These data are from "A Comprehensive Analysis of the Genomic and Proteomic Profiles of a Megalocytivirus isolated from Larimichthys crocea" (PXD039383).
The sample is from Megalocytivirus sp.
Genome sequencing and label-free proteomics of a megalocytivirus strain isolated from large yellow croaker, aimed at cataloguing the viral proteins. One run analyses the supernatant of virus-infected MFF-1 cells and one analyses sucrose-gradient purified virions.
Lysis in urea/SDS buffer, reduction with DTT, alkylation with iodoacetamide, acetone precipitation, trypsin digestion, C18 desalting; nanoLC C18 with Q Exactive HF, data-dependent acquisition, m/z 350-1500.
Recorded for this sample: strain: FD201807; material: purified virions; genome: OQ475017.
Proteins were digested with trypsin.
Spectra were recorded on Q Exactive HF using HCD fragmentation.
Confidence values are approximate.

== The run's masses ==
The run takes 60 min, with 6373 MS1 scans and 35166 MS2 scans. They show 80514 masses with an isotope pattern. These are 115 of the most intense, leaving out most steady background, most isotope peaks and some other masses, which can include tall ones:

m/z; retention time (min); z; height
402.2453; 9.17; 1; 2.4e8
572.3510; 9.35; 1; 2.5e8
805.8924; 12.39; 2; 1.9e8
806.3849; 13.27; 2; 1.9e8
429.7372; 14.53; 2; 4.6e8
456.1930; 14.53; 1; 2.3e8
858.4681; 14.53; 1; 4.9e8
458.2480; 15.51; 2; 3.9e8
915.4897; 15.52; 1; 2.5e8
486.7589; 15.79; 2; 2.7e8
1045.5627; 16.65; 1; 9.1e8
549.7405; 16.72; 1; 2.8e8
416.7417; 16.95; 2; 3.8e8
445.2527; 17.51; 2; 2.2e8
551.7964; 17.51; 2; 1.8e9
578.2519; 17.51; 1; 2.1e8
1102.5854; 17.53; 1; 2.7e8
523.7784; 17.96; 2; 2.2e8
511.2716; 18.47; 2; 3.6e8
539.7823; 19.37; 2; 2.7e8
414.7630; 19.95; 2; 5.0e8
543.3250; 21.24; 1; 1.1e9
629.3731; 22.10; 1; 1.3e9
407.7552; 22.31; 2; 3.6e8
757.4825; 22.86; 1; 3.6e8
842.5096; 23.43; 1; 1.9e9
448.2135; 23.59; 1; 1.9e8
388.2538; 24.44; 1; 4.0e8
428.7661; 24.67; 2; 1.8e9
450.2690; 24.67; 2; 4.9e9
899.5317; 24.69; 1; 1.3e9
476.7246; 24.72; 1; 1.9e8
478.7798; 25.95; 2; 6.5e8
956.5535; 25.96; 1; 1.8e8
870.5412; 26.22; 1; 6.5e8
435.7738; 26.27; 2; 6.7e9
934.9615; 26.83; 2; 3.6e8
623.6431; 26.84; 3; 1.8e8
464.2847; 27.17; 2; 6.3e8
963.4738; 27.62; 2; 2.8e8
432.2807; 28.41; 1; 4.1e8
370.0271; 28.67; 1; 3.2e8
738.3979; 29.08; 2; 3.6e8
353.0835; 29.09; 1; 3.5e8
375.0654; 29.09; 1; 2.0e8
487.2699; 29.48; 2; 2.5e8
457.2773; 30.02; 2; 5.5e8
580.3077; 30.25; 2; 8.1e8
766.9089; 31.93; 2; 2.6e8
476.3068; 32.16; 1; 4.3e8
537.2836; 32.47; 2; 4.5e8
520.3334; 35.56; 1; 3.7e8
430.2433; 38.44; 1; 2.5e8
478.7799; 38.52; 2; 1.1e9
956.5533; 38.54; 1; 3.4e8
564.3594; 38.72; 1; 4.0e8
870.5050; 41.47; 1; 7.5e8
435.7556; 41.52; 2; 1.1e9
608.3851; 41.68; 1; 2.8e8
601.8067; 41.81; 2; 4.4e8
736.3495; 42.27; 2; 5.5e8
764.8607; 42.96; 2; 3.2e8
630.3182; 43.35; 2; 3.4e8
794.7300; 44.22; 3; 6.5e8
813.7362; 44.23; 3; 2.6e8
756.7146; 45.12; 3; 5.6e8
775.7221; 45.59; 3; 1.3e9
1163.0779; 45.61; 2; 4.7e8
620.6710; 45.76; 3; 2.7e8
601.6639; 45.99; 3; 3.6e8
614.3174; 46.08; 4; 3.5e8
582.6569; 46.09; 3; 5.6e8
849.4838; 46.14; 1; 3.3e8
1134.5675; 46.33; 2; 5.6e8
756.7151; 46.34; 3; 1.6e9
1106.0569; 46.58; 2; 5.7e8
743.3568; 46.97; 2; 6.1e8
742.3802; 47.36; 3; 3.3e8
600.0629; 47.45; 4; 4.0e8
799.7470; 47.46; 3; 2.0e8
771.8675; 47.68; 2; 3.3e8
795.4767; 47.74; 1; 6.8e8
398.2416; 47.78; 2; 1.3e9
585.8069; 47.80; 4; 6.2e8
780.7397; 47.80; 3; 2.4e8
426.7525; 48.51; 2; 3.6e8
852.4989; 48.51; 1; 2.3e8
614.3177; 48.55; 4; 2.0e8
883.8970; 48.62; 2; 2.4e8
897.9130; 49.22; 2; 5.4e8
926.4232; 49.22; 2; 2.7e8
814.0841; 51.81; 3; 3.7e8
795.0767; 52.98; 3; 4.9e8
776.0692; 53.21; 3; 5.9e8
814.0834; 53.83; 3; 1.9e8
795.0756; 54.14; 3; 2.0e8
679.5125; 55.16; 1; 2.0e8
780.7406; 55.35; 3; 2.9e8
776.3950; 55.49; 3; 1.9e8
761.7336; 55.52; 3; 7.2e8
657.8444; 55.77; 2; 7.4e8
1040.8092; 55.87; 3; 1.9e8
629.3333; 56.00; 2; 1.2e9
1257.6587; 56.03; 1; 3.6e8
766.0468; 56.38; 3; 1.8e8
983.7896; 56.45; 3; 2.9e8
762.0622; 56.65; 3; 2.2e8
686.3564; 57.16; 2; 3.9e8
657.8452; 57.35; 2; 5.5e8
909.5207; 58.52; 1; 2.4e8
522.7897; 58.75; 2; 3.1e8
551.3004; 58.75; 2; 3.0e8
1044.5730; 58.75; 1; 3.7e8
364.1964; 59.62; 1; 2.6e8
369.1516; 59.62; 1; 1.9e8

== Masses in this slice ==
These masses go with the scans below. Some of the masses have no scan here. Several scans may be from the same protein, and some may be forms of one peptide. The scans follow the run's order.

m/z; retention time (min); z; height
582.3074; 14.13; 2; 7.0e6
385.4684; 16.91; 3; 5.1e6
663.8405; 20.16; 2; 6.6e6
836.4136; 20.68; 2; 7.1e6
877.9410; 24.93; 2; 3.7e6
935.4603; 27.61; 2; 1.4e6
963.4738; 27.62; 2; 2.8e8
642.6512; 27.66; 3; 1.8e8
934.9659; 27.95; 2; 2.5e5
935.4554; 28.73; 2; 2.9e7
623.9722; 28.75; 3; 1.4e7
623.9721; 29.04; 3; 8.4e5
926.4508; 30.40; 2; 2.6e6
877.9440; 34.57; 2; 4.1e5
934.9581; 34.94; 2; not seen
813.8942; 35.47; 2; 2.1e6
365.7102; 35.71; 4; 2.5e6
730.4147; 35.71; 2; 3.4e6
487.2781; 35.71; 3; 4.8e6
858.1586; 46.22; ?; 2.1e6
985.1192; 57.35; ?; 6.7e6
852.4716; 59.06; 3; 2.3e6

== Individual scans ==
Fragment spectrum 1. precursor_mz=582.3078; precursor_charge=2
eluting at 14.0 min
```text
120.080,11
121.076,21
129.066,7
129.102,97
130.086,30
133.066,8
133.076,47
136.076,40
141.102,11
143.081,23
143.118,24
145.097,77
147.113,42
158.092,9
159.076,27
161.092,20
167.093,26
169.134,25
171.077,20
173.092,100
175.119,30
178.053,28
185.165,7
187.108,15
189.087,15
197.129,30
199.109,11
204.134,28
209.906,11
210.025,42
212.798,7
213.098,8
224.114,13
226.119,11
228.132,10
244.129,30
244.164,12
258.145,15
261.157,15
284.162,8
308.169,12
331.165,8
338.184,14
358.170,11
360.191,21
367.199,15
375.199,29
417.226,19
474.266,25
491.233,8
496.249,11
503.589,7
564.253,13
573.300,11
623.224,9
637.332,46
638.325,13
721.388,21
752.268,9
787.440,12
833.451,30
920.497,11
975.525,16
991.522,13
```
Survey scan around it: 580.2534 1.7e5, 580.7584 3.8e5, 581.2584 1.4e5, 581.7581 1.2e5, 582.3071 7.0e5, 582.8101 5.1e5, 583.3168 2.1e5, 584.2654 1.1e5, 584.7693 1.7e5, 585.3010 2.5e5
Ion assignments: y1-H2O = 129.10, y1-NH3 = 130.09, imm(Y) = 136.08, int. AA = 143.08, a2 = 145.10, y1 = 147.11, int. AS = 159.08, int. PV-CO = 169.13, b2 = 173.09, int. PV = 197.13, b3-H2O = 226.12, b3 = 244.13, y2 = 261.16, int. SPV = 284.16, b4 = 331.17, y3-NH3 = 358.17, y6-NH3^2 = 360.19, y3 = 375.20, y7^2 = 417.23, y4 = 474.27, parent-H2O^2 = 573.30, y5 = 637.33, y7 = 833.45, y9 = 991.52
First choice: TAASPVYVNNK
Estimated confidence: confident, 99%
Source protein: Major capsid protein (A0A4P8GCU1)

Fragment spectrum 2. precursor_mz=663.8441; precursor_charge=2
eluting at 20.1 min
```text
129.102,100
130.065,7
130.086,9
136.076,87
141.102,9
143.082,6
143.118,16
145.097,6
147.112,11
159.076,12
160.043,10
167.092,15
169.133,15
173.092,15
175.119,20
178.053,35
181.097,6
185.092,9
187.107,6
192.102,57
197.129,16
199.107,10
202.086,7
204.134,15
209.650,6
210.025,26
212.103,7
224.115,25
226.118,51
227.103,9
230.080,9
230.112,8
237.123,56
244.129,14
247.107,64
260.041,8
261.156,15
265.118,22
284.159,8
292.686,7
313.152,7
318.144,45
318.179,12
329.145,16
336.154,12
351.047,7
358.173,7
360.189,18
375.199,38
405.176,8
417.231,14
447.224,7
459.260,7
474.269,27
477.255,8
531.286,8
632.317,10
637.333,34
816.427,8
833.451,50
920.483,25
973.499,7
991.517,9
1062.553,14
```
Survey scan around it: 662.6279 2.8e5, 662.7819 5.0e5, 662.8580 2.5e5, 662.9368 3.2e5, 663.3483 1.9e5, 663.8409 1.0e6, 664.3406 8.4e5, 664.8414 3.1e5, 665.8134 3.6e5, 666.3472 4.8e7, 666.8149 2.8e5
Against scan 1, this peptide measures about 163.07 Da heavier. Shared peaks include scan 1's y1, y2, y3, y4, y5, y7, y7^2 and y9.
Ion assignments: y1-H2O = 129.10, y1-NH3 = 130.09, imm(Y) = 136.08, int. AA = 143.08, int. TA-CO = 145.10, y1 = 147.11, int. AS = 159.08, int. PV-CO = 169.13, int. TA = 173.09, int. SP = 185.09, int. PV = 197.13, int. AAS-H2O = 212.10, int. AAS = 230.11, a2 = 237.12, y2-NH3 = 244.13, b2-H2O = 247.11, y2 = 261.16, b2 = 265.12, int. SPV = 284.16, b3-H2O = 318.14, b3 = 336.15, y3-NH3 = 358.17, y6-NH3^2 = 360.19, y3 = 375.20, y7^2 = 417.23, int. SPVY = 447.22, int. PVYV = 459.26, y4 = 474.27, y5 = 637.33, y7-NH3 = 816.43, y7 = 833.45, y8 = 920.48, y9-H2O = 973.50, y9 = 991.52, y10 = 1062.55
First choice: YTAASPVYVNNK
Estimated confidence: probable, 90%
Source protein: Major capsid protein (A0A4P8GCU1)

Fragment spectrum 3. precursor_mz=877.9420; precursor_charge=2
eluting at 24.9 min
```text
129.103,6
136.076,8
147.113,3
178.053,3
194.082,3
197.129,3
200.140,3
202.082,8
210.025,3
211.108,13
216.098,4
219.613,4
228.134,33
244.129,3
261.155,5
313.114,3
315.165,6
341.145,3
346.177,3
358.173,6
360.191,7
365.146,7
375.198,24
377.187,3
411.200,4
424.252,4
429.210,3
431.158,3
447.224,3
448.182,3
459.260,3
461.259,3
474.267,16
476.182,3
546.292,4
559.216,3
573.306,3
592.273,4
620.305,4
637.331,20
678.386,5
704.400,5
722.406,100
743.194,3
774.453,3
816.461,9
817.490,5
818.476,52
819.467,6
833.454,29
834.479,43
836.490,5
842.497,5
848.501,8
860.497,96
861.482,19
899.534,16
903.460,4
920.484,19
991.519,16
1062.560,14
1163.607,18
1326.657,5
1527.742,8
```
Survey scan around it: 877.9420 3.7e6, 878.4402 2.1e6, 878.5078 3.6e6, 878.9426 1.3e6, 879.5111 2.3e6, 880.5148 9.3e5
Against scan 2, the neutral mass is about 428.20 Da heavier. Recurring here: scan 2's y2, y3, y4, y5, y7, y8, y9 and y10.
Ion assignments: y1-H2O = 129.10, imm(Y) = 136.08, y1 = 147.11, a2 = 200.14, b2-NH3 = 211.11, b2 = 228.13, y2-NH3 = 244.13, y2 = 261.16, b3 = 315.17, y3-NH3 = 358.17, int. PVY = 360.19, int. SNY = 365.15, y3 = 375.20, b4-H2O = 411.20, b4 = 429.21, int. SPVY = 447.22, int. PVYV = 459.26, y4 = 474.27, y11-H2O^2 = 573.31, b5 = 592.27, y5-NH3 = 620.31, y5 = 637.33, y7 = 833.45, y8-NH3 = 903.46, y8 = 920.48, y9 = 991.52, y10 = 1062.56, y11 = 1163.61, y12 = 1326.66, y14 = 1527.74
First choice: VQSNYTAASPVYVNNK
Estimated confidence: confident, 99%
Source protein: Major capsid protein (A0A4P8GCU1)

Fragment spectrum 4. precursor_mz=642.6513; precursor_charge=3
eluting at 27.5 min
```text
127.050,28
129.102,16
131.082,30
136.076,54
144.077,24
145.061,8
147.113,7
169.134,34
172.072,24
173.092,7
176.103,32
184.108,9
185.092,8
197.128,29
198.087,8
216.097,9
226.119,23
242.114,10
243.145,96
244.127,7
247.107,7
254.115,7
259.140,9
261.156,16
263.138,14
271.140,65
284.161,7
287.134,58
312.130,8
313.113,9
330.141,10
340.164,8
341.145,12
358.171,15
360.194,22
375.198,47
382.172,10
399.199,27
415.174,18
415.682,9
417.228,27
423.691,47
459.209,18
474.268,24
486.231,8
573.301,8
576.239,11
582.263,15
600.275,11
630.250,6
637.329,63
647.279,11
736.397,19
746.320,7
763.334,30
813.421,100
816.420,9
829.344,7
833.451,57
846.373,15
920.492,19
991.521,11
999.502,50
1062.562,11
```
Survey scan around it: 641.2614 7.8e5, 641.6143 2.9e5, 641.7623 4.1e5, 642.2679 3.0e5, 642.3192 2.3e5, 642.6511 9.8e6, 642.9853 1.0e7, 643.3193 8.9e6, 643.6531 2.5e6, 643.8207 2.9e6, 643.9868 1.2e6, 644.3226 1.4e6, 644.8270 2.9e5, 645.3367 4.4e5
Relative to scan 3, the neutral mass is about 171.06 Da heavier. The peaks in common include scan 3's y2, y3, y4, y5, y7, y8, y9 and y10. Shifted by that mass: that scan's b2 to 399.20 (b3 here), b3 to 486.23 (b4 here), b4 to 600.28 (b5 here), b5 to 763.33 (b6 here).
Ion assignments: y1-H2O = 129.10, y2^2 = 131.08, imm(Y) = 136.08, a1 = 144.08, y1 = 147.11, int. PV-CO = 169.13, b1 = 172.07, int. TA = 173.09, int. SP = 185.09, int. PV = 197.13, int. QS-H2O = 198.09, int. QS = 216.10, a2 = 243.15, y2-NH3 = 244.13, b2-NH3 = 254.12, y2 = 261.16, int. VY = 263.14, b2 = 271.14, int. SPV = 284.16, int. QSN-H2O = 312.13, int. QSN = 330.14, y3-NH3 = 358.17, y6-NH3^2 = 360.19, y3 = 375.20, b3-NH3 = 382.17, b3 = 399.20, y7^2 = 417.23, y4 = 474.27, b4 = 486.23, y11-H2O^2 = 573.30, b5-H2O = 582.26, b5 = 600.28, y5 = 637.33, y6 = 736.40, b6 = 763.33, y7-NH3 = 816.42, y7 = 833.45, b7-H2O = 846.37, y8 = 920.49, y9 = 991.52, y10 = 1062.56
First choice: [+57.0215]-NVQSNYTAASPVYVNNK
Estimated confidence: probable, 90%
Source protein: Major capsid protein (A0A4P8GCU1)

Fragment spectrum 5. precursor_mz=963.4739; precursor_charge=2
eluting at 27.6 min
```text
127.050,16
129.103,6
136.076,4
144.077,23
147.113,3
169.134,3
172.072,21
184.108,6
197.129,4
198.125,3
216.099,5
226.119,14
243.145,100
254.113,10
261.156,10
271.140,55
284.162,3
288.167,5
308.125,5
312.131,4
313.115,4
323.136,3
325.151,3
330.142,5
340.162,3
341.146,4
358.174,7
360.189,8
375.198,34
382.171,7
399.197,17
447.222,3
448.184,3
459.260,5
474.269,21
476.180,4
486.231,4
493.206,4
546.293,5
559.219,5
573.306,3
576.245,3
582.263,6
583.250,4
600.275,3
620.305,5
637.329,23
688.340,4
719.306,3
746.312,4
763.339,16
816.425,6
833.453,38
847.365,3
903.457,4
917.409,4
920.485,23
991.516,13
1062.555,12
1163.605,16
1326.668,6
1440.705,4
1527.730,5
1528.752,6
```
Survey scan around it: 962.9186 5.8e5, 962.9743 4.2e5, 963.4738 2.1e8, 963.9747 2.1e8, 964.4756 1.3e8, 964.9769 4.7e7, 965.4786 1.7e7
Same neutral mass as scan 4, in a different charge state and at about the same time. Recurring here: that scan's y2, y3, y4, y5, y7, y8, y9 and y10.
Ion assignments: y1-H2O = 129.10, imm(Y) = 136.08, a1 = 144.08, y1 = 147.11, int. PV-CO = 169.13, b1 = 172.07, int. PV = 197.13, int. QS = 216.10, a2 = 243.15, b2-NH3 = 254.11, y2 = 261.16, b2 = 271.14, int. SPV = 284.16, int. QSN-H2O = 312.13, int. QSN = 330.14, y3-NH3 = 358.17, int. PVY = 360.19, y3 = 375.20, b3-NH3 = 382.17, b3 = 399.20, int. SPVY = 447.22, int. PVYV = 459.26, y4 = 474.27, b4 = 486.23, int. QSNY = 493.21, y11-H2O^2 = 573.31, b5-H2O = 582.26, b5-NH3 = 583.25, b5 = 600.28, y5-NH3 = 620.31, y5 = 637.33, b6-NH3 = 746.31, b6 = 763.34, y7-NH3 = 816.43, y7 = 833.45, b7-NH3 = 847.37, y8-NH3 = 903.46, b8-H2O = 917.41, y8 = 920.49, y9 = 991.52, y10 = 1062.56, y11 = 1163.61, y12 = 1326.67, y13 = 1440.71, y14 = 1527.73
First choice: [+57.0215]-NVQSNYTAASPVYVNNK
Estimated confidence: probable, 85%
Source protein: Major capsid protein (A0A4P8GCU1)

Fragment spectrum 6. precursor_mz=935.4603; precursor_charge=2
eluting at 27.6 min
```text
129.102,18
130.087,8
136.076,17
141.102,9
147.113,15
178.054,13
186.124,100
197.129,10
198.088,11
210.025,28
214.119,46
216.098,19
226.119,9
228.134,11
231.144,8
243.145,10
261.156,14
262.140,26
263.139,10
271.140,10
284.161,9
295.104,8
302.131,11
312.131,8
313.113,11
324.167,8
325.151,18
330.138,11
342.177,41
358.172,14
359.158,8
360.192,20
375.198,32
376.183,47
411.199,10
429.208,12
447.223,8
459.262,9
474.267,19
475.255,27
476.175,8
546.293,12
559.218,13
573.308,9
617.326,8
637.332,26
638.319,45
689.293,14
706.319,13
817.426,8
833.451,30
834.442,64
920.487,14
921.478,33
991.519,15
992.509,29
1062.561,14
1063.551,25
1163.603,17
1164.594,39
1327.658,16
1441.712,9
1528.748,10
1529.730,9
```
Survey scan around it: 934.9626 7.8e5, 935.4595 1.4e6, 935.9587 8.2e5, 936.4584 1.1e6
Compared with scan 3, this peptide measures about 115.04 Da heavier. Recurring here: that scan's y1 and y2. Moved by the same mass: that scan's y12 to 1441.71 (y13 here).
Ion assignments: y1-H2O = 129.10, y1-NH3 = 130.09, imm(Y) = 136.08, y1 = 147.11, a2 = 186.12, int. PV = 197.13, int. QS-H2O = 198.09, b2 = 214.12, int. QS = 216.10, int. VQ = 228.13, y2-H2O = 243.15, y2 = 261.16, int. VY = 263.14, int. SPV = 284.16, b3-H2O = 324.17, b3-NH3 = 325.15, b3 = 342.18, y3-H2O = 358.17, y3-NH3 = 359.16, int. PVY = 360.19, y3 = 376.18, b4-H2O = 411.20, b4 = 429.21, int. SPVY = 447.22, int. PVYV = 459.26, y4 = 475.26, y5 = 638.32, b6-NH3 = 689.29, b6 = 706.32, y7 = 834.44, y8 = 921.48, y9 = 992.51, y10 = 1063.55, y11 = 1164.59, y12 = 1327.66, y13 = 1441.71, y14 = 1528.75
First choice: NVQSNYTAASPVYVN[+0.9840]NK
Estimated confidence: likely, 70%
Alternative assignments: NVQSNYTAASPVYVNN[+0.9840]K, unlikely, 20%
Same sequence; the site is what is uncertain.
Source protein: Major capsid protein (A0A4P8GCU1)

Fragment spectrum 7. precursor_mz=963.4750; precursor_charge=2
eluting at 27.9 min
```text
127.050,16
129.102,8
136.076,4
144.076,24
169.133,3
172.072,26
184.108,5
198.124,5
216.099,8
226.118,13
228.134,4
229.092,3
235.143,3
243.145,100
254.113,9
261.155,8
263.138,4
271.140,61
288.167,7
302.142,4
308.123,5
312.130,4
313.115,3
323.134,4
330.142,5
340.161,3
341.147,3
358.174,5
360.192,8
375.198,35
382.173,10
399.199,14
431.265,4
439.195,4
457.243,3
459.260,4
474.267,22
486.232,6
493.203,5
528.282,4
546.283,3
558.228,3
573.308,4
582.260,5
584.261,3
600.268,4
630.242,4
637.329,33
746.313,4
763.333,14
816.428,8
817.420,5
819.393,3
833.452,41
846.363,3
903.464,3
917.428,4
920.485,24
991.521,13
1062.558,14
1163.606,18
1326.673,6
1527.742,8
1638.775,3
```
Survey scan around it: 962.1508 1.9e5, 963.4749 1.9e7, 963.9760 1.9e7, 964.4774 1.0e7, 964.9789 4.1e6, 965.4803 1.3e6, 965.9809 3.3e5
Same precursor as scan 5 and at about the same time. Recurring here: that scan's y5, y7, y8, y9, y10, y11, y12 and y14.
Ion assignments: y1-H2O = 129.10, imm(Y) = 136.08, a1 = 144.08, b1 = 172.07, int. QS = 216.10, int. VQ = 228.13, int. NN = 229.09, int. VY-CO = 235.14, a2 = 243.15, b2-NH3 = 254.11, y2 = 261.16, int. VY = 263.14, b2 = 271.14, int. QSN-H2O = 312.13, int. QSN = 330.14, y3-NH3 = 358.17, int. PVY = 360.19, y3 = 375.20, b3-NH3 = 382.17, b3 = 399.20, y4-NH3 = 457.24, int. PVYV = 459.26, y4 = 474.27, b4 = 486.23, int. QSNY = 493.20, b5-H2O = 582.26, b5 = 600.27, y5 = 637.33, b6-NH3 = 746.31, b6 = 763.33, y7-NH3 = 816.43, y15-H2O^2 = 819.39, y7 = 833.45, y8-NH3 = 903.46, y8 = 920.49, y9 = 991.52, y10 = 1062.56, y11 = 1163.61, y12 = 1326.67, y14 = 1527.74, y15-NH3 = 1638.78
First choice: [+57.0215]-NVQSNYTAASPVYVNNK
Estimated confidence: probable, 90%
Source protein: Major capsid protein (A0A4P8GCU1)

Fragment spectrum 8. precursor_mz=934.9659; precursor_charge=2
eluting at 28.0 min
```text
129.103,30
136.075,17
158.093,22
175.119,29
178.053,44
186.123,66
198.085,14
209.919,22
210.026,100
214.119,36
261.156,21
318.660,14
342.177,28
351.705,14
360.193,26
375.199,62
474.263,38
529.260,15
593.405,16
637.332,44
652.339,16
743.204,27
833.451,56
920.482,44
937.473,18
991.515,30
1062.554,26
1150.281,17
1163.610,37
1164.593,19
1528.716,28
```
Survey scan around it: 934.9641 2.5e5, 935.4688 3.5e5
Relative to scan 4, this peptide measures about 57.01 Da lighter. Shared peaks include scan 4's y2, y3, y4, y5, y7, y8, y9 and y10. Shifted by that mass: that scan's b2 to 214.12, b3 to 342.18.
Ion assignments: y1-H2O = 129.10, imm(Y) = 136.08, a2 = 186.12, b2 = 214.12, y2 = 261.16, b3 = 342.18, int. PVY = 360.19, y3 = 375.20, y4 = 474.26, y5 = 637.33, y7 = 833.45, y8 = 920.48, y9 = 991.52, y10 = 1062.55, y11 = 1163.61
First choice: NVQSNYTAASPVYVNNK
Estimated confidence: confident, 99%
Source protein: Major capsid protein (A0A4P8GCU1)

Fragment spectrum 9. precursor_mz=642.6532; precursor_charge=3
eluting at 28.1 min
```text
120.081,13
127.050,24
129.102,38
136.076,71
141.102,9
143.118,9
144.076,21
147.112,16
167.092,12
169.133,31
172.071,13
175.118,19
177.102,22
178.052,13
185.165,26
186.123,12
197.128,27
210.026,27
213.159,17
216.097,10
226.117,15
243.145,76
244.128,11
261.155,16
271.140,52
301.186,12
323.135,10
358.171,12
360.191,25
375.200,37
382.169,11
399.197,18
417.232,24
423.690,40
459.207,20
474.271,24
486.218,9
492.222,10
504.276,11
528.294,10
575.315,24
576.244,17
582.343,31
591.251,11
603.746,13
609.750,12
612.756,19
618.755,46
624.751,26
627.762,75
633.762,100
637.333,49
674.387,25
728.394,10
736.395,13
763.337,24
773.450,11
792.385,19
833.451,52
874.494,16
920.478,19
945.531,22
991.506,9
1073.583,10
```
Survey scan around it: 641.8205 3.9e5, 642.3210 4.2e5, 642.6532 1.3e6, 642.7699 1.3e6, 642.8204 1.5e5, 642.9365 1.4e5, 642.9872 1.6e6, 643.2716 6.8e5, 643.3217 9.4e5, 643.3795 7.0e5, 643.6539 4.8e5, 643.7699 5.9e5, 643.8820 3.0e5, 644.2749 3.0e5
Same neutral mass as scan 7, in a different charge state and at about the same time. The peaks in common include scan 7's b6, y2, y3, y4, y5, y7, y8 and y9.
Ion assignments: y1-H2O = 129.10, imm(Y) = 136.08, a1 = 144.08, y1 = 147.11, b1 = 172.07, a2 = 243.15, y2-NH3 = 244.13, y2 = 261.16, b2 = 271.14, y3-NH3 = 358.17, y6-NH3^2 = 360.19, y3 = 375.20, b3-NH3 = 382.17, b3 = 399.20, y7^2 = 417.23, y4 = 474.27, y5 = 637.33, y6 = 736.40, b6 = 763.34, y7 = 833.45, y8 = 920.48, y9 = 991.51
First choice: [+57.0215]-NVQSNYTAASPVYVNNK
Estimated confidence: probable, 90%
Source protein: Major capsid protein (A0A4P8GCU1)

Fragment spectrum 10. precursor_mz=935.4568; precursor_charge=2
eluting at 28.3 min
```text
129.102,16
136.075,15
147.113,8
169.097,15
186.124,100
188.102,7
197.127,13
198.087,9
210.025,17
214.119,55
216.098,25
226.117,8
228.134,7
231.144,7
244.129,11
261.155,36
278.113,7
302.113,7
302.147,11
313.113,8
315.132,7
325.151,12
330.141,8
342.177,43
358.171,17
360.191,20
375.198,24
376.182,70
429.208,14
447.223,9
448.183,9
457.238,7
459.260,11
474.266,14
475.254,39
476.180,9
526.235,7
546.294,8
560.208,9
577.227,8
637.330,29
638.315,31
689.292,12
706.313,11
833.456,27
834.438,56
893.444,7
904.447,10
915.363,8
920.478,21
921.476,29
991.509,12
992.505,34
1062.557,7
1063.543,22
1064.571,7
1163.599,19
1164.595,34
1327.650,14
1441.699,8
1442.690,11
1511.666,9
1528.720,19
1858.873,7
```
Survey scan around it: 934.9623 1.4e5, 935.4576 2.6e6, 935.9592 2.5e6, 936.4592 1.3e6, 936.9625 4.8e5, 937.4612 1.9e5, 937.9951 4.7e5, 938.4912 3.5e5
Relative to scan 8, this peptide measures about 0.98 Da heavier. Recurring here: scan 8's b2, b3 and y2. Moved by the same mass: that scan's y3 to 376.18, y4 to 475.25, y5 to 638.32, y7 to 834.44, y8 to 921.48.
Ion assignments: y1-H2O = 129.10, imm(Y) = 136.08, y1 = 147.11, a2 = 186.12, int. QS-CO = 188.10, int. PV = 197.13, int. QS-H2O = 198.09, b2 = 214.12, int. QS = 216.10, int. VQ = 228.13, y2-NH3 = 244.13, y2 = 261.16, int. NY = 278.11, b3-NH3 = 325.15, int. QSN = 330.14, b3 = 342.18, y3-H2O = 358.17, int. PVY = 360.19, y3 = 376.18, b4 = 429.21, int. SPVY = 447.22, y4-H2O = 457.24, int. PVYV = 459.26, y4 = 475.25, y5 = 638.32, b6-NH3 = 689.29, b6 = 706.31, y7 = 834.44, y8-NH3 = 904.45, y8 = 921.48, y9 = 992.51, y10 = 1063.54, y11 = 1164.60, y12 = 1327.65, y13 = 1441.70, y13 isotope = 1442.69, y14 = 1528.72
First choice: NVQSNYTAASPVYVN[+0.9840]NK
Estimated confidence: probable, 85%
Source protein: Major capsid protein (A0A4P8GCU1)

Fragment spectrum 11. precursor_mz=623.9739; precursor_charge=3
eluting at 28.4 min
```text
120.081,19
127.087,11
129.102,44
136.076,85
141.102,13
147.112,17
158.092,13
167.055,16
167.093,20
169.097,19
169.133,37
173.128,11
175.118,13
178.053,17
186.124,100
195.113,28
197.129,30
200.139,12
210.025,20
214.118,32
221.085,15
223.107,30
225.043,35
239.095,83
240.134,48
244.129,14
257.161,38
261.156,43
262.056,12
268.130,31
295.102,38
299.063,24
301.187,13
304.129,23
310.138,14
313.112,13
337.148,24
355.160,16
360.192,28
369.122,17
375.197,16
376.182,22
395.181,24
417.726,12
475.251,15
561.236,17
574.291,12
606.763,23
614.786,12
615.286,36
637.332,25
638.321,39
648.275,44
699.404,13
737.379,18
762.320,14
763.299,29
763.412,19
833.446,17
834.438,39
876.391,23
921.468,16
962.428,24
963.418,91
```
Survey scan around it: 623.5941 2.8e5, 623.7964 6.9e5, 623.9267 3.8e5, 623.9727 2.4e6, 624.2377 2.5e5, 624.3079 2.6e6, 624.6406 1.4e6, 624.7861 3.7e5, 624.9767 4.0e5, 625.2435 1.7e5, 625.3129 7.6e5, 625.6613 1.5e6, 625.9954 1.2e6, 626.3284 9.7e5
Same neutral mass as scan 10, in a different charge state and at about the same time. Recurring here: that scan's b2, y1, y2, y3, y4, y5, y7 and y8.
Ion assignments: y1-H2O = 129.10, imm(Y) = 136.08, y1 = 147.11, a2 = 186.12, b2 = 214.12, y2-NH3 = 244.13, y2 = 261.16, int. PVY = 360.19, y3 = 376.18, y7^2 = 417.73, y4 = 475.25, y11-NH3^2 = 574.29, y5 = 638.32, y6 = 737.38, y7 = 834.44, y8 = 921.47
First choice: NVQSNYTAASPVYVN[+0.9840]NK
Estimated confidence: confident, 98%
Source protein: Major capsid protein (A0A4P8GCU1)

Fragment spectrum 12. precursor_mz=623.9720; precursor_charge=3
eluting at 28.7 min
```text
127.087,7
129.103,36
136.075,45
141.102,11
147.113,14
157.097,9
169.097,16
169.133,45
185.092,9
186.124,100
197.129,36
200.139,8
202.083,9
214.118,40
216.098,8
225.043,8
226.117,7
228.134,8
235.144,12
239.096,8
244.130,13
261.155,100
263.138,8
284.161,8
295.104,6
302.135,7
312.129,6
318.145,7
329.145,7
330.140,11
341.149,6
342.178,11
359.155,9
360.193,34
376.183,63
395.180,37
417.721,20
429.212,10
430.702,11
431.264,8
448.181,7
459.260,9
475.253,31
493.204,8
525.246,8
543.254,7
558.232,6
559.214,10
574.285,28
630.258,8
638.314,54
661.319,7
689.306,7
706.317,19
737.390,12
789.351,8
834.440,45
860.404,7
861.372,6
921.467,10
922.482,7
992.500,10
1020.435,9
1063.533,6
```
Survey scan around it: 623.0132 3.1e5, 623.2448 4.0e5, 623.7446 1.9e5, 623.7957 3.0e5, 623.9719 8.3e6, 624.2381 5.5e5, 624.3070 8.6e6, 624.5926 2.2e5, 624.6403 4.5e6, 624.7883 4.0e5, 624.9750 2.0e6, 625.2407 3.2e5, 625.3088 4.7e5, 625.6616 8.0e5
The same neutral mass as scan 10, in a different charge state and at about the same time. Recurring here: that scan's y2, y3, y4, y5, y7, y8, y9 and y10.
Ion assignments: y1-H2O = 129.10, imm(Y) = 136.08, y1 = 147.11, int. SP-CO = 157.10, int. PV-CO = 169.13, int. SP = 185.09, a2 = 186.12, int. PV = 197.13, int. VQ-CO = 200.14, int. SN = 202.08, b2 = 214.12, int. QS = 216.10, int. VQ = 228.13, int. VY-CO = 235.14, y2-NH3 = 244.13, y2 = 261.16, int. VY = 263.14, int. SPV = 284.16, int. QSN-H2O = 312.13, int. VN[+0.9840]N = 329.15, int. QSN = 330.14, b3 = 342.18, y3-NH3 = 359.16, int. PVY = 360.19, y3 = 376.18, y7^2 = 417.72, b4 = 429.21, int. PVYV = 459.26, y4 = 475.25, int. QSNY = 493.20, b5-H2O = 525.25, b5 = 543.25, y11-NH3^2 = 574.29, y5 = 638.31, b6 = 706.32, y6 = 737.39, b7-H2O = 789.35, y7 = 834.44, b8-H2O = 860.40, b8-NH3 = 861.37, y8 = 921.47, y9 = 992.50, y10 = 1063.53
First choice: NVQSNYTAASPVYVN[+0.9840]NK
Estimated confidence: confident, 98%
Source protein: Major capsid protein (A0A4P8GCU1)

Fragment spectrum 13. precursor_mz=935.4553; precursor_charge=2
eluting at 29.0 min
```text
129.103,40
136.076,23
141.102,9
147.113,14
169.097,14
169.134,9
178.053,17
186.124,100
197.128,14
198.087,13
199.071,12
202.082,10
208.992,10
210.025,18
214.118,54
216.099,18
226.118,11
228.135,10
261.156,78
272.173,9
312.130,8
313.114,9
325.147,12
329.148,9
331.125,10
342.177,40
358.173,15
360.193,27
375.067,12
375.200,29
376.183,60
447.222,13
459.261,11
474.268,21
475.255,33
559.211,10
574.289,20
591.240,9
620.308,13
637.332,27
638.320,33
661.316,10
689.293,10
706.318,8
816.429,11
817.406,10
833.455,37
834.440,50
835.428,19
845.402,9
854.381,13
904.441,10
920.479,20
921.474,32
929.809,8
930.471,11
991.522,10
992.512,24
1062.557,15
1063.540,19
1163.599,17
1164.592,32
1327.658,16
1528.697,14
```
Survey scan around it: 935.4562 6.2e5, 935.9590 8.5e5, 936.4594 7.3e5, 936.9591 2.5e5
The same neutral mass as scan 12, at another charge and at about the same time. Shared peaks include that scan's y2, y3, y4, y5, y7, y8, y9 and y10.
Ion assignments: y1-H2O = 129.10, imm(Y) = 136.08, y1 = 147.11, int. PV-CO = 169.13, a2 = 186.12, int. PV = 197.13, int. QS-H2O = 198.09, int. SN = 202.08, b2 = 214.12, int. QS = 216.10, int. VQ = 228.14, y2 = 261.16, b3-NH3 = 325.15, int. VN[+0.9840]N = 329.15, b3 = 342.18, y3-H2O = 358.17, int. PVY = 360.19, y3 = 376.18, int. SPVY = 447.22, int. PVYV = 459.26, y4 = 475.26, y11-NH3^2 = 574.29, y5 = 638.32, b6-NH3 = 689.29, b6 = 706.32, y7-NH3 = 817.41, y7 = 834.44, y8-NH3 = 904.44, y8 = 921.47, y9 = 992.51, y10 = 1063.54, y11 = 1164.59, y12 = 1327.66
First choice: NVQSNYTAASPVYVN[+0.9840]NK
Estimated confidence: probable, 85%
Source protein: Major capsid protein (A0A4P8GCU1)

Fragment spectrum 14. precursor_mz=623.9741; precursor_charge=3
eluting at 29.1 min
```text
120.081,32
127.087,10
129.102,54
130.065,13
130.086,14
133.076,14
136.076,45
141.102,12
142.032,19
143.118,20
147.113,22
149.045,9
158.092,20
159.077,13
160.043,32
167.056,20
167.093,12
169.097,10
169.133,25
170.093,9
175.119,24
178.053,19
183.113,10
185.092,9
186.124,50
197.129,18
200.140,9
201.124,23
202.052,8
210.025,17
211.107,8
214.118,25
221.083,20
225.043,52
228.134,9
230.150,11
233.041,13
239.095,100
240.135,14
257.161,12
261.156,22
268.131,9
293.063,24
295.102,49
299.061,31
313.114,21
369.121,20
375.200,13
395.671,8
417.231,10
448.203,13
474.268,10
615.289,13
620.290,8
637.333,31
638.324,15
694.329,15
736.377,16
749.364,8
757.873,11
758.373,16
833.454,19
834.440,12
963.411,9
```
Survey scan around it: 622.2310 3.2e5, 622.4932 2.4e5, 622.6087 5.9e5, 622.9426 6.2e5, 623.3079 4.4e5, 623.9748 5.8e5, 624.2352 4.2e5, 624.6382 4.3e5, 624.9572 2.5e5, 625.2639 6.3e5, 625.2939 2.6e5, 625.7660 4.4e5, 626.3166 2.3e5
Same precursor as scan 11. A modification may sit on another residue here, which would move the fragments between the two sites. Shared peaks include scan 11's b2, y1 and y2.
Ion assignments: y1-H2O = 129.10, y1-NH3 = 130.09, imm(Y) = 136.08, y1 = 147.11, a2 = 186.12, b2 = 214.12, y2 = 261.16, y3 = 375.20, y7^2 = 417.23, y4 = 474.27, y5 = 637.33, y7 = 833.45
First choice: NVQSN[+0.9840]YTAASPVYVNNK
Estimated confidence: possible, 55%
Alternative assignments: NVQSNYTAASPVYVNNK at M+1, unlikely, 20%; NVQ[+0.9840]SNYTAASPVYVNNK, unlikely, 10%
A deamidated peptide is hard to tell from a heavier isotope of the unmodified one.
Source protein: Major capsid protein (A0A4P8GCU1)

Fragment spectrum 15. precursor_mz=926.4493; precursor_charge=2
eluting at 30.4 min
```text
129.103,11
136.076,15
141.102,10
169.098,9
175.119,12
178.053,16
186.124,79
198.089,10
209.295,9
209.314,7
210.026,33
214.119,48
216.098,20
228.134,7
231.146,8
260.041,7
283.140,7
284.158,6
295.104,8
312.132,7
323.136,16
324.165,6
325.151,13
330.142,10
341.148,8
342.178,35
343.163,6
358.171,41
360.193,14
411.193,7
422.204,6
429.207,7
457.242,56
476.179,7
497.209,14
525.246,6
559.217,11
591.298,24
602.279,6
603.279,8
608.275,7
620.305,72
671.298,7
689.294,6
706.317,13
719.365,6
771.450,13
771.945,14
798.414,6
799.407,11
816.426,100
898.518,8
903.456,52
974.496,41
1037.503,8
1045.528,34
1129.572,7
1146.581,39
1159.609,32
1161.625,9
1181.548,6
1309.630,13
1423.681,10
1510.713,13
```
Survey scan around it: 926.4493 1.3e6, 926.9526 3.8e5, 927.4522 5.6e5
Ion assignments: y1-H2O = 129.10, imm(Y) = 136.08, a2 = 186.12, int. QS-H2O = 198.09, b2 = 214.12, int. QS = 216.10, int. VQ = 228.13, int. SPV = 284.16, int. QSN-H2O = 312.13, b3-H2O = 324.17, b3-NH3 = 325.15, int. QSN = 330.14, y3-NH3 = 341.15, b3 = 342.18, y3 = 358.17, int. PVY = 360.19, b4-H2O = 411.19, b4 = 429.21, y4 = 457.24, b5-H2O = 525.25, y5-NH3 = 603.28, y5 = 620.31, b6-NH3 = 689.29, b6 = 706.32, y6 = 719.37, y7-NH3 = 799.41, y7 = 816.43, y8 = 903.46, y9 = 974.50, y10 = 1045.53, y11 = 1146.58, y12 = 1309.63, y13 = 1423.68, y14 = 1510.71
First choice: NVQSNYTAASPVYVN[-17.0265]NK
Estimated confidence: unlikely, 35%
Alternative assignments: NVQSNYTAASPVYVNN[-17.0265]K, unlikely, 35%
Same sequence; the site is what is uncertain.
Source protein: Major capsid protein (A0A4P8GCU1), if the peptide is right

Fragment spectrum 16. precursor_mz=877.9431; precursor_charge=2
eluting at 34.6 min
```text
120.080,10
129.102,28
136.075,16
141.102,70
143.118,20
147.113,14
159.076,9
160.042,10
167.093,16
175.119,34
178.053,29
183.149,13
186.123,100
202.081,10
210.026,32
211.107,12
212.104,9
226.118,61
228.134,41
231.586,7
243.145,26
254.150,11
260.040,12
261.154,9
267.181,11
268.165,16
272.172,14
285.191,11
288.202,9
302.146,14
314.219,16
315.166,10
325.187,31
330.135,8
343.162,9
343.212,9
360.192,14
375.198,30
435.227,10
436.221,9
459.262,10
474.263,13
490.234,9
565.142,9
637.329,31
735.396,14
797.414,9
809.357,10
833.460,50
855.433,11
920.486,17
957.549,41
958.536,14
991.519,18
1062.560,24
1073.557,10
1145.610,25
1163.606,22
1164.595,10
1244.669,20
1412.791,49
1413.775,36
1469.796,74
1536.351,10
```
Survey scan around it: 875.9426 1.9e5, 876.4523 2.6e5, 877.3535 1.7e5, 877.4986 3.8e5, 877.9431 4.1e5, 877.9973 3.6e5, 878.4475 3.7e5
The same precursor as scan 3, but 10 min later. Recurring here: scan 3's y2, y3, y4, y5, y8, y9, y10 and y11.
Ion assignments: y1-H2O = 129.10, imm(Y) = 136.08, y1 = 147.11, b2-NH3 = 211.11, b2 = 228.13, y2-H2O = 243.15, y2 = 261.15, b3 = 315.17, int. PVY = 360.19, y3 = 375.20, int. PVYV = 459.26, y4 = 474.26, y5 = 637.33, y8 = 920.49, y9 = 991.52, y10 = 1062.56, y11 = 1163.61
First choice: VQSNYTAASPVYVNNK
Estimated confidence: confident, 99%
Source protein: Major capsid protein (A0A4P8GCU1)

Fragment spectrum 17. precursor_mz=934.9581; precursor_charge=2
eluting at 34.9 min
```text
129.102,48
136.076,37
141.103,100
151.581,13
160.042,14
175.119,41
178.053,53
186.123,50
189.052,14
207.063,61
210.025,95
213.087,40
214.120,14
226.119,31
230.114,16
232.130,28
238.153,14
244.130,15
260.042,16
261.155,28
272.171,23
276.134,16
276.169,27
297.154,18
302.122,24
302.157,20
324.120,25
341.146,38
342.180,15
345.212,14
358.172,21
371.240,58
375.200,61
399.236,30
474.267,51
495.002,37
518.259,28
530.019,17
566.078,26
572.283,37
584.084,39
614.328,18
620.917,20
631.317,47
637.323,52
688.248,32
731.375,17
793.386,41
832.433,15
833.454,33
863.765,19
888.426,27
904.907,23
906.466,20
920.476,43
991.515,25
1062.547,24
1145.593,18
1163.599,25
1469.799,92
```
The same precursor as scan 8, but 7 min later. Shared peaks include scan 8's y3, y4, y5, y7, y8, y9, y10 and y11.
Ion assignments: y1-H2O = 129.10, imm(Y) = 136.08, a2 = 186.12, b2 = 214.12, int. AAS = 230.11, y2-NH3 = 244.13, y2 = 261.16, b3 = 342.18, y3-NH3 = 358.17, y3 = 375.20, y4 = 474.27, y5 = 637.32, y7 = 833.45, y8 = 920.48, y9 = 991.52, y10 = 1062.55, y11-H2O = 1145.59, y11 = 1163.60
First choice: NVQSNYTAASPVYVNNK
Estimated confidence: confident, 99%
Source protein: Major capsid protein (A0A4P8GCU1)

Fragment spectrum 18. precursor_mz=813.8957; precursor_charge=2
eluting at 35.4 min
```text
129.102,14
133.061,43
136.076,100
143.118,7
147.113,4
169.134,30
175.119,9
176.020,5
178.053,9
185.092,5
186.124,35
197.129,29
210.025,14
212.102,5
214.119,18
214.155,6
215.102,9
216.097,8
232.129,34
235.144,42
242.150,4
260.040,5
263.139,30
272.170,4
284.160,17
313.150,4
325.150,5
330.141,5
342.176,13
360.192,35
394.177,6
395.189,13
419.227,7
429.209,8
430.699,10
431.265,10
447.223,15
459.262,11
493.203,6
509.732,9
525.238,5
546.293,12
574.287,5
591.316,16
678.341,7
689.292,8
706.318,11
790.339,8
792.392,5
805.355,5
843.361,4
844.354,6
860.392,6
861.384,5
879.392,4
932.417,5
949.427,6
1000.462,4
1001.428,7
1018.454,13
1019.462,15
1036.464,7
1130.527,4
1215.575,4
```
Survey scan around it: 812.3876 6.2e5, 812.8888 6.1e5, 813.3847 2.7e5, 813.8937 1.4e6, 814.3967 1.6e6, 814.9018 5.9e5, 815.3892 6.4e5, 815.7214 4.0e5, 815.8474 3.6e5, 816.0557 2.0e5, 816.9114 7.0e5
Compared with scan 17, the neutral mass is about 242.12 Da lighter. Shared peaks include scan 17's b2 and b3. Shifted by that mass: that scan's y5 to 395.19 (y3 here), y7 to 591.32 (y5 here), y8 to 678.34 (y6 here).
Ion assignments: y1 = 133.06, imm(Y) = 136.08, int. PV-CO = 169.13, int. SP = 185.09, a2 = 186.12, int. PV = 197.13, b2 = 214.12, y2-NH3 = 215.10, int. QS = 216.10, y2 = 232.13, int. VY-CO = 235.14, int. VY = 263.14, int. SPV = 284.16, b3-NH3 = 325.15, int. QSN = 330.14, b3 = 342.18, int. PVY = 360.19, y3 = 395.19, b4 = 429.21, int. SPVY = 447.22, int. PVYV = 459.26, int. QSNY = 493.20, b5-H2O = 525.24, y5-NH3 = 574.29, y5 = 591.32, y6 = 678.34, b6-NH3 = 689.29, b6 = 706.32, b7-NH3 = 790.34, b8-H2O = 860.39, b8-NH3 = 861.38, b9-NH3 = 932.42, b9 = 949.43, b10-H2O = 1018.45, b10-NH3 = 1019.46, b10 = 1036.46, b12-NH3 = 1215.58
First choice: NVQSNYTAASPVYVN
Estimated confidence: confident, 99%
Source protein: Major capsid protein (A0A4P8GCU1)

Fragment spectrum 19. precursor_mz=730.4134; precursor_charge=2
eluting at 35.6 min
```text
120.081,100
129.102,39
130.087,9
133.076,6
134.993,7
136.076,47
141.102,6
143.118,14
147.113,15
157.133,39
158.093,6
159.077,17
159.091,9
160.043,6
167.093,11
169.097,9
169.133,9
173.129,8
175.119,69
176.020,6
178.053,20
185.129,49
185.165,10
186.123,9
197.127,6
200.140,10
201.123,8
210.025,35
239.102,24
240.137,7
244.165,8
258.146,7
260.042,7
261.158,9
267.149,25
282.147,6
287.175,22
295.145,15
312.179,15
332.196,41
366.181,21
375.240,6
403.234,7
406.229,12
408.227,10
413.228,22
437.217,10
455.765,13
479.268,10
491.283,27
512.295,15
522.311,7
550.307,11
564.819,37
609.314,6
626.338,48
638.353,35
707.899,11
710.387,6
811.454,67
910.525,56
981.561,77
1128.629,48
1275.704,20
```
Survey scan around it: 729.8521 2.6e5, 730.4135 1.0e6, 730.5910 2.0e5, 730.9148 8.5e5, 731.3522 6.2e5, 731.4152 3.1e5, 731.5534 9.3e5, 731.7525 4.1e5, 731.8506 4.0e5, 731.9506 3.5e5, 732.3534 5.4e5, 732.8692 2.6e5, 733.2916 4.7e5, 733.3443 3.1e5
Ion assignments: imm(F) = 120.08, a2 = 157.13, y1-NH3 = 158.09, int. VT-CO = 173.13, y1 = 175.12, b2 = 185.13, int. VT = 201.12, int. LF = 261.16, int. FF-CO = 267.15, int. FF = 295.15, y2 = 312.18, b3 = 332.20, int. FFA = 366.18, y6^2 = 406.23, int. LFF = 408.23, y3 = 413.23, y7^2 = 455.77, b4 = 479.27, y8^2 = 491.28, y4 = 512.30, a5 = 522.31, b5 = 550.31, y9^2 = 564.82, y5-NH3 = 609.31, y5 = 626.34, y10^2 = 638.35, y6 = 811.45, y7 = 910.53, y8 = 981.56, y9 = 1128.63, y10 = 1275.70
First choice: ALFFAVK[+57.0215]NVTHR
Estimated confidence: probable, 90%
Source protein: Major capsid protein (A0A4P8GCU1)

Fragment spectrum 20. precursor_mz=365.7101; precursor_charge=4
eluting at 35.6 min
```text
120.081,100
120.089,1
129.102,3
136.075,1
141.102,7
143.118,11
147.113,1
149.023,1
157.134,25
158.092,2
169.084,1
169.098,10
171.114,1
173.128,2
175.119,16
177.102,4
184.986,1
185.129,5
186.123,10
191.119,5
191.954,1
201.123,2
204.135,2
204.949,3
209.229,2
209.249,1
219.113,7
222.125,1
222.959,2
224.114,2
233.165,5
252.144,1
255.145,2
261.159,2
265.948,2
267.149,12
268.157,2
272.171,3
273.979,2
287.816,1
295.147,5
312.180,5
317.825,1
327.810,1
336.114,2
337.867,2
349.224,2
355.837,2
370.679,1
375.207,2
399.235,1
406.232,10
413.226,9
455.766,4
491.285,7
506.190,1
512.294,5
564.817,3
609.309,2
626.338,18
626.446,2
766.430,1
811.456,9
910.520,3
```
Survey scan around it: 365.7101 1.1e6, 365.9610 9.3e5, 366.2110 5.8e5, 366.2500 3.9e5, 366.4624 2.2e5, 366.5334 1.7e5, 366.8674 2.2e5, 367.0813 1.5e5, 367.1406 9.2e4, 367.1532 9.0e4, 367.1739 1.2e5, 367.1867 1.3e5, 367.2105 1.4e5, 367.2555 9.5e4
The same neutral mass as scan 19, at another charge and at about the same time. Shared peaks include that scan's y4, y5, y6, y6^2, y7, y7^2, y8^2 and y9^2.
Ion assignments: imm(F) = 120.08, int. AV-CO = 143.12, a2 = 157.13, y1-NH3 = 158.09, int. AV = 171.11, int. VT-CO = 173.13, y1 = 175.12, b2 = 185.13, int. FA-CO = 191.12, int. VT = 201.12, int. FA = 219.11, int. LF-CO = 233.17, int. LF = 261.16, int. FF-CO = 267.15, int. FF = 295.15, y2 = 312.18, int. VK[+57.0215]N = 399.24, y6^2 = 406.23, y3 = 413.23, y7^2 = 455.77, y8^2 = 491.29, y4 = 512.29, y9^2 = 564.82, y5-NH3 = 609.31, y5 = 626.34, y6 = 811.46, y7 = 910.52
First choice: ALFFAVK[+57.0215]NVTHR
Estimated confidence: probable, 90%
Source protein: Major capsid protein (A0A4P8GCU1)

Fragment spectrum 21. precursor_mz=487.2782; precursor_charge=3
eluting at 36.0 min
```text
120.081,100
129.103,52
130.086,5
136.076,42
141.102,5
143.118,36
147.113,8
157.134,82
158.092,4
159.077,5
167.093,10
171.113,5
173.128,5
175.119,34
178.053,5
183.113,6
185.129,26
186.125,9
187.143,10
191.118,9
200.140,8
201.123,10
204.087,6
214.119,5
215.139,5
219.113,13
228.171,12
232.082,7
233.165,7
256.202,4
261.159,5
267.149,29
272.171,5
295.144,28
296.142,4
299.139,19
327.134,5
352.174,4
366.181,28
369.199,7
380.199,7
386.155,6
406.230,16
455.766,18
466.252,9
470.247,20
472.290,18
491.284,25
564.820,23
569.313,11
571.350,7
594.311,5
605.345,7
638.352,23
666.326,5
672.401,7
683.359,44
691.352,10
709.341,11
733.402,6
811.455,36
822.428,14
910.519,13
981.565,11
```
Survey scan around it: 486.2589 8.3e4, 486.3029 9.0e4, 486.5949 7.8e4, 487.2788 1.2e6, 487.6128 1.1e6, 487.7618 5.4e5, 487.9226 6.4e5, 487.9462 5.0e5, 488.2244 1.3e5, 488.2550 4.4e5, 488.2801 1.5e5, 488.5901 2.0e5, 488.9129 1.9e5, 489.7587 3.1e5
The same neutral mass as scan 19, in a different charge state and at about the same time. A modification may sit on another residue here, which would move the fragments between the two sites. Recurring here: that scan's y6, y6^2, y7, y7^2, y8, y8^2, y9^2 and y10^2.
Ion assignments: imm(F) = 120.08, int. AV-CO = 143.12, a2 = 157.13, y1-NH3 = 158.09, int. AV = 171.11, int. VT-CO = 173.13, y1 = 175.12, int. VT-H2O = 183.11, b2 = 185.13, int. NV-CO = 186.13, int. FA-CO = 191.12, int. VT = 201.12, int. NV = 214.12, int. FA = 219.11, int. VK = 228.17, int. LF-CO = 233.17, int. LF = 261.16, int. FF-CO = 267.15, int. FF = 295.14, y2-NH3 = 352.17, int. FFA = 366.18, y2 = 369.20, y6^2 = 406.23, y7^2 = 455.77, y3 = 470.25, y8^2 = 491.28, y9^2 = 564.82, y4 = 569.31, y10^2 = 638.35, y5 = 683.36, y6 = 811.46, y7 = 910.52, y8 = 981.57
First choice: ALFFAVKNVTH[+57.0215]R
Estimated confidence: probable, 90%
Source protein: Major capsid protein (A0A4P8GCU1)

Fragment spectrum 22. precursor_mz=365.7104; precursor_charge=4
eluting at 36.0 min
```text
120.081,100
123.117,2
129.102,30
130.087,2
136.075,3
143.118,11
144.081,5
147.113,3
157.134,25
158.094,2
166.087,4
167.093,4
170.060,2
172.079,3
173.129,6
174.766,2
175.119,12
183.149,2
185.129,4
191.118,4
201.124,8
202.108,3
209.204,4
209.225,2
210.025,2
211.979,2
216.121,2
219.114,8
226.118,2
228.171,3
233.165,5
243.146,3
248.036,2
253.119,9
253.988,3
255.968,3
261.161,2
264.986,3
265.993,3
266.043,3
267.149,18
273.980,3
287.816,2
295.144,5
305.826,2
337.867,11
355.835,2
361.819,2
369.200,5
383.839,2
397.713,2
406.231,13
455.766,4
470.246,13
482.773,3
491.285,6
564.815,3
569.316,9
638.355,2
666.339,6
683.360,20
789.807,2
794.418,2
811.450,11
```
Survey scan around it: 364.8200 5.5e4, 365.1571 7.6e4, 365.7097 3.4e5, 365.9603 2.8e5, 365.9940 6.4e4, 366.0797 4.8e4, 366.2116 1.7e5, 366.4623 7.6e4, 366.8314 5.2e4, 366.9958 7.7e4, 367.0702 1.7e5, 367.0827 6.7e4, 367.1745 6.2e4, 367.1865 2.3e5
The same neutral mass as scan 19, at another charge and at about the same time. A modification may sit on another residue here, which would move the fragments between the two sites. Shared peaks include that scan's b2, y1, y6, y6^2, y7^2, y8^2, y9^2 and y10^2.
Ion assignments: imm(F) = 120.08, a2 = 157.13, y1-NH3 = 158.09, int. VT-CO = 173.13, y1 = 175.12, b2 = 185.13, int. FA-CO = 191.12, int. VT = 201.12, int. FA = 219.11, int. VK = 228.17, int. LF-CO = 233.17, int. KN = 243.15, int. LF = 261.16, int. FF-CO = 267.15, int. FF = 295.14, y2 = 369.20, y6-NH3^2 = 397.71, y6^2 = 406.23, y7^2 = 455.77, y3 = 470.25, y8-NH3^2 = 482.77, y8^2 = 491.29, y9^2 = 564.82, y4 = 569.32, y10^2 = 638.36, y5-NH3 = 666.34, y5 = 683.36, y6 = 811.45
First choice: ALFFAVKNVTH[+57.0215]R
Estimated confidence: probable, 90%
Source protein: Major capsid protein (A0A4P8GCU1)

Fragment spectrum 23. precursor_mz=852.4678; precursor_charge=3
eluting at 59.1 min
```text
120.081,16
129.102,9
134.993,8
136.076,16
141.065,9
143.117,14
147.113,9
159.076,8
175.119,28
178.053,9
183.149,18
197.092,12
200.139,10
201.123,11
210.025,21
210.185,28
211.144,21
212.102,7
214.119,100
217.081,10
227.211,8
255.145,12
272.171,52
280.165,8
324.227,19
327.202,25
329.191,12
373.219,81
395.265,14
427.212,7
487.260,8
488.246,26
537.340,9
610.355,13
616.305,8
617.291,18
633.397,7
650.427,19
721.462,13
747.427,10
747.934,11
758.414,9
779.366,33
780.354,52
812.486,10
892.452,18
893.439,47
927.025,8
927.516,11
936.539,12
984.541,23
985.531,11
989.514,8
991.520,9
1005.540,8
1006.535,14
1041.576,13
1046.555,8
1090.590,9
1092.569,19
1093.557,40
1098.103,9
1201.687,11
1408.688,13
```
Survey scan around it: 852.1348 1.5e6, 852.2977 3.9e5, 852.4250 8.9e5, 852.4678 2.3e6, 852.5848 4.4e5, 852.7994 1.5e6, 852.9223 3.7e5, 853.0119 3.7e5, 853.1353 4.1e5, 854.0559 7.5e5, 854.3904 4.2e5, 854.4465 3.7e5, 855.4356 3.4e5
Ion assignments: imm(Y) = 136.08, y1 = 175.12, int. LP-CO = 183.15, b2-NH3 = 197.09, int. LS = 201.12, int. LP = 211.14, int. NP = 212.10, b2 = 214.12, int. SE = 217.08, y2-NH3 = 255.15, y2 = 272.17, int. LPL = 324.23, b3 = 327.20, y3 = 373.22, int. PLLA = 395.27, y4 = 488.25, b5 = 537.34, int. PLLATN = 610.36, y5 = 617.29, b6-NH3 = 633.40, b6 = 650.43, b7 = 721.46, y6 = 780.35, y7 = 893.44, b9 = 936.54, y8 = 1006.54, y9 = 1093.56, y12 = 1408.69
First choice: VNLPLLATNPLSEVSLIYEN[+0.9840]TPR at M+1
Estimated confidence: probable, 90%
Source protein: Major capsid protein (A0A4P8GCU1)

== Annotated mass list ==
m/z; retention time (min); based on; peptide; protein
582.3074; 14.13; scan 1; TAASPVYVNNK; Major capsid protein (A0A4P8GCU1)
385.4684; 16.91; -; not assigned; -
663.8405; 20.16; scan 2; YTAASPVYVNNK; Major capsid protein (A0A4P8GCU1)
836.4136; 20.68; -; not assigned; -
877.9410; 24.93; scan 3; VQSNYTAASPVYVNNK; Major capsid protein (A0A4P8GCU1)
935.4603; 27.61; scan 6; NVQSNYTAASPVYVN[+0.9840]NK (site uncertain); Major capsid protein (A0A4P8GCU1)
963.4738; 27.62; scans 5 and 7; [+57.0215]-NVQSNYTAASPVYVNNK; Major capsid protein (A0A4P8GCU1)
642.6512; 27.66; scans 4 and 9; [+57.0215]-NVQSNYTAASPVYVNNK; Major capsid protein (A0A4P8GCU1)
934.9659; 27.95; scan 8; NVQSNYTAASPVYVNNK; Major capsid protein (A0A4P8GCU1)
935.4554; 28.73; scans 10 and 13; NVQSNYTAASPVYVN[+0.9840]NK; Major capsid protein (A0A4P8GCU1)
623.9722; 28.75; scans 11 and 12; NVQSNYTAASPVYVN[+0.9840]NK; Major capsid protein (A0A4P8GCU1)
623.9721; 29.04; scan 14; NVQSN[+0.9840]YTAASPVYVNNK (uncertain); Major capsid protein (A0A4P8GCU1)
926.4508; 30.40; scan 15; NVQSNYTAASPVYVN[-17.0265]NK (only a guess); Major capsid protein (A0A4P8GCU1), if the peptide is right
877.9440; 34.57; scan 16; VQSNYTAASPVYVNNK; Major capsid protein (A0A4P8GCU1)
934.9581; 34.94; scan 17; NVQSNYTAASPVYVNNK; Major capsid protein (A0A4P8GCU1)
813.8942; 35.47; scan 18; NVQSNYTAASPVYVN; Major capsid protein (A0A4P8GCU1)
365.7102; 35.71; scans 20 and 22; ALFFAVK[+57.0215]NVTHR; Major capsid protein (A0A4P8GCU1)
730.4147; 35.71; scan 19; ALFFAVK[+57.0215]NVTHR; Major capsid protein (A0A4P8GCU1)
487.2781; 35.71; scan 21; ALFFAVKNVTH[+57.0215]R; Major capsid protein (A0A4P8GCU1)
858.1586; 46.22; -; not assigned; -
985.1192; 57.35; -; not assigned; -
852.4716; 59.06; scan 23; VNLPLLATNPLSEVSLIYEN[+0.9840]TPR at M+1; Major capsid protein (A0A4P8GCU1)

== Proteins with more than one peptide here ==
- Scans 1, 2, 3, 4, 5, 6, 7, 8, 9, 10, 11, 12, 13, 14, 16, 17, 18, 19, 20, 21, 22 and 23: 7 peptides of Major capsid protein (A0A4P8GCU1). These scans cover residues 295-346 of its 453 residues. Scan 15 may belong here too.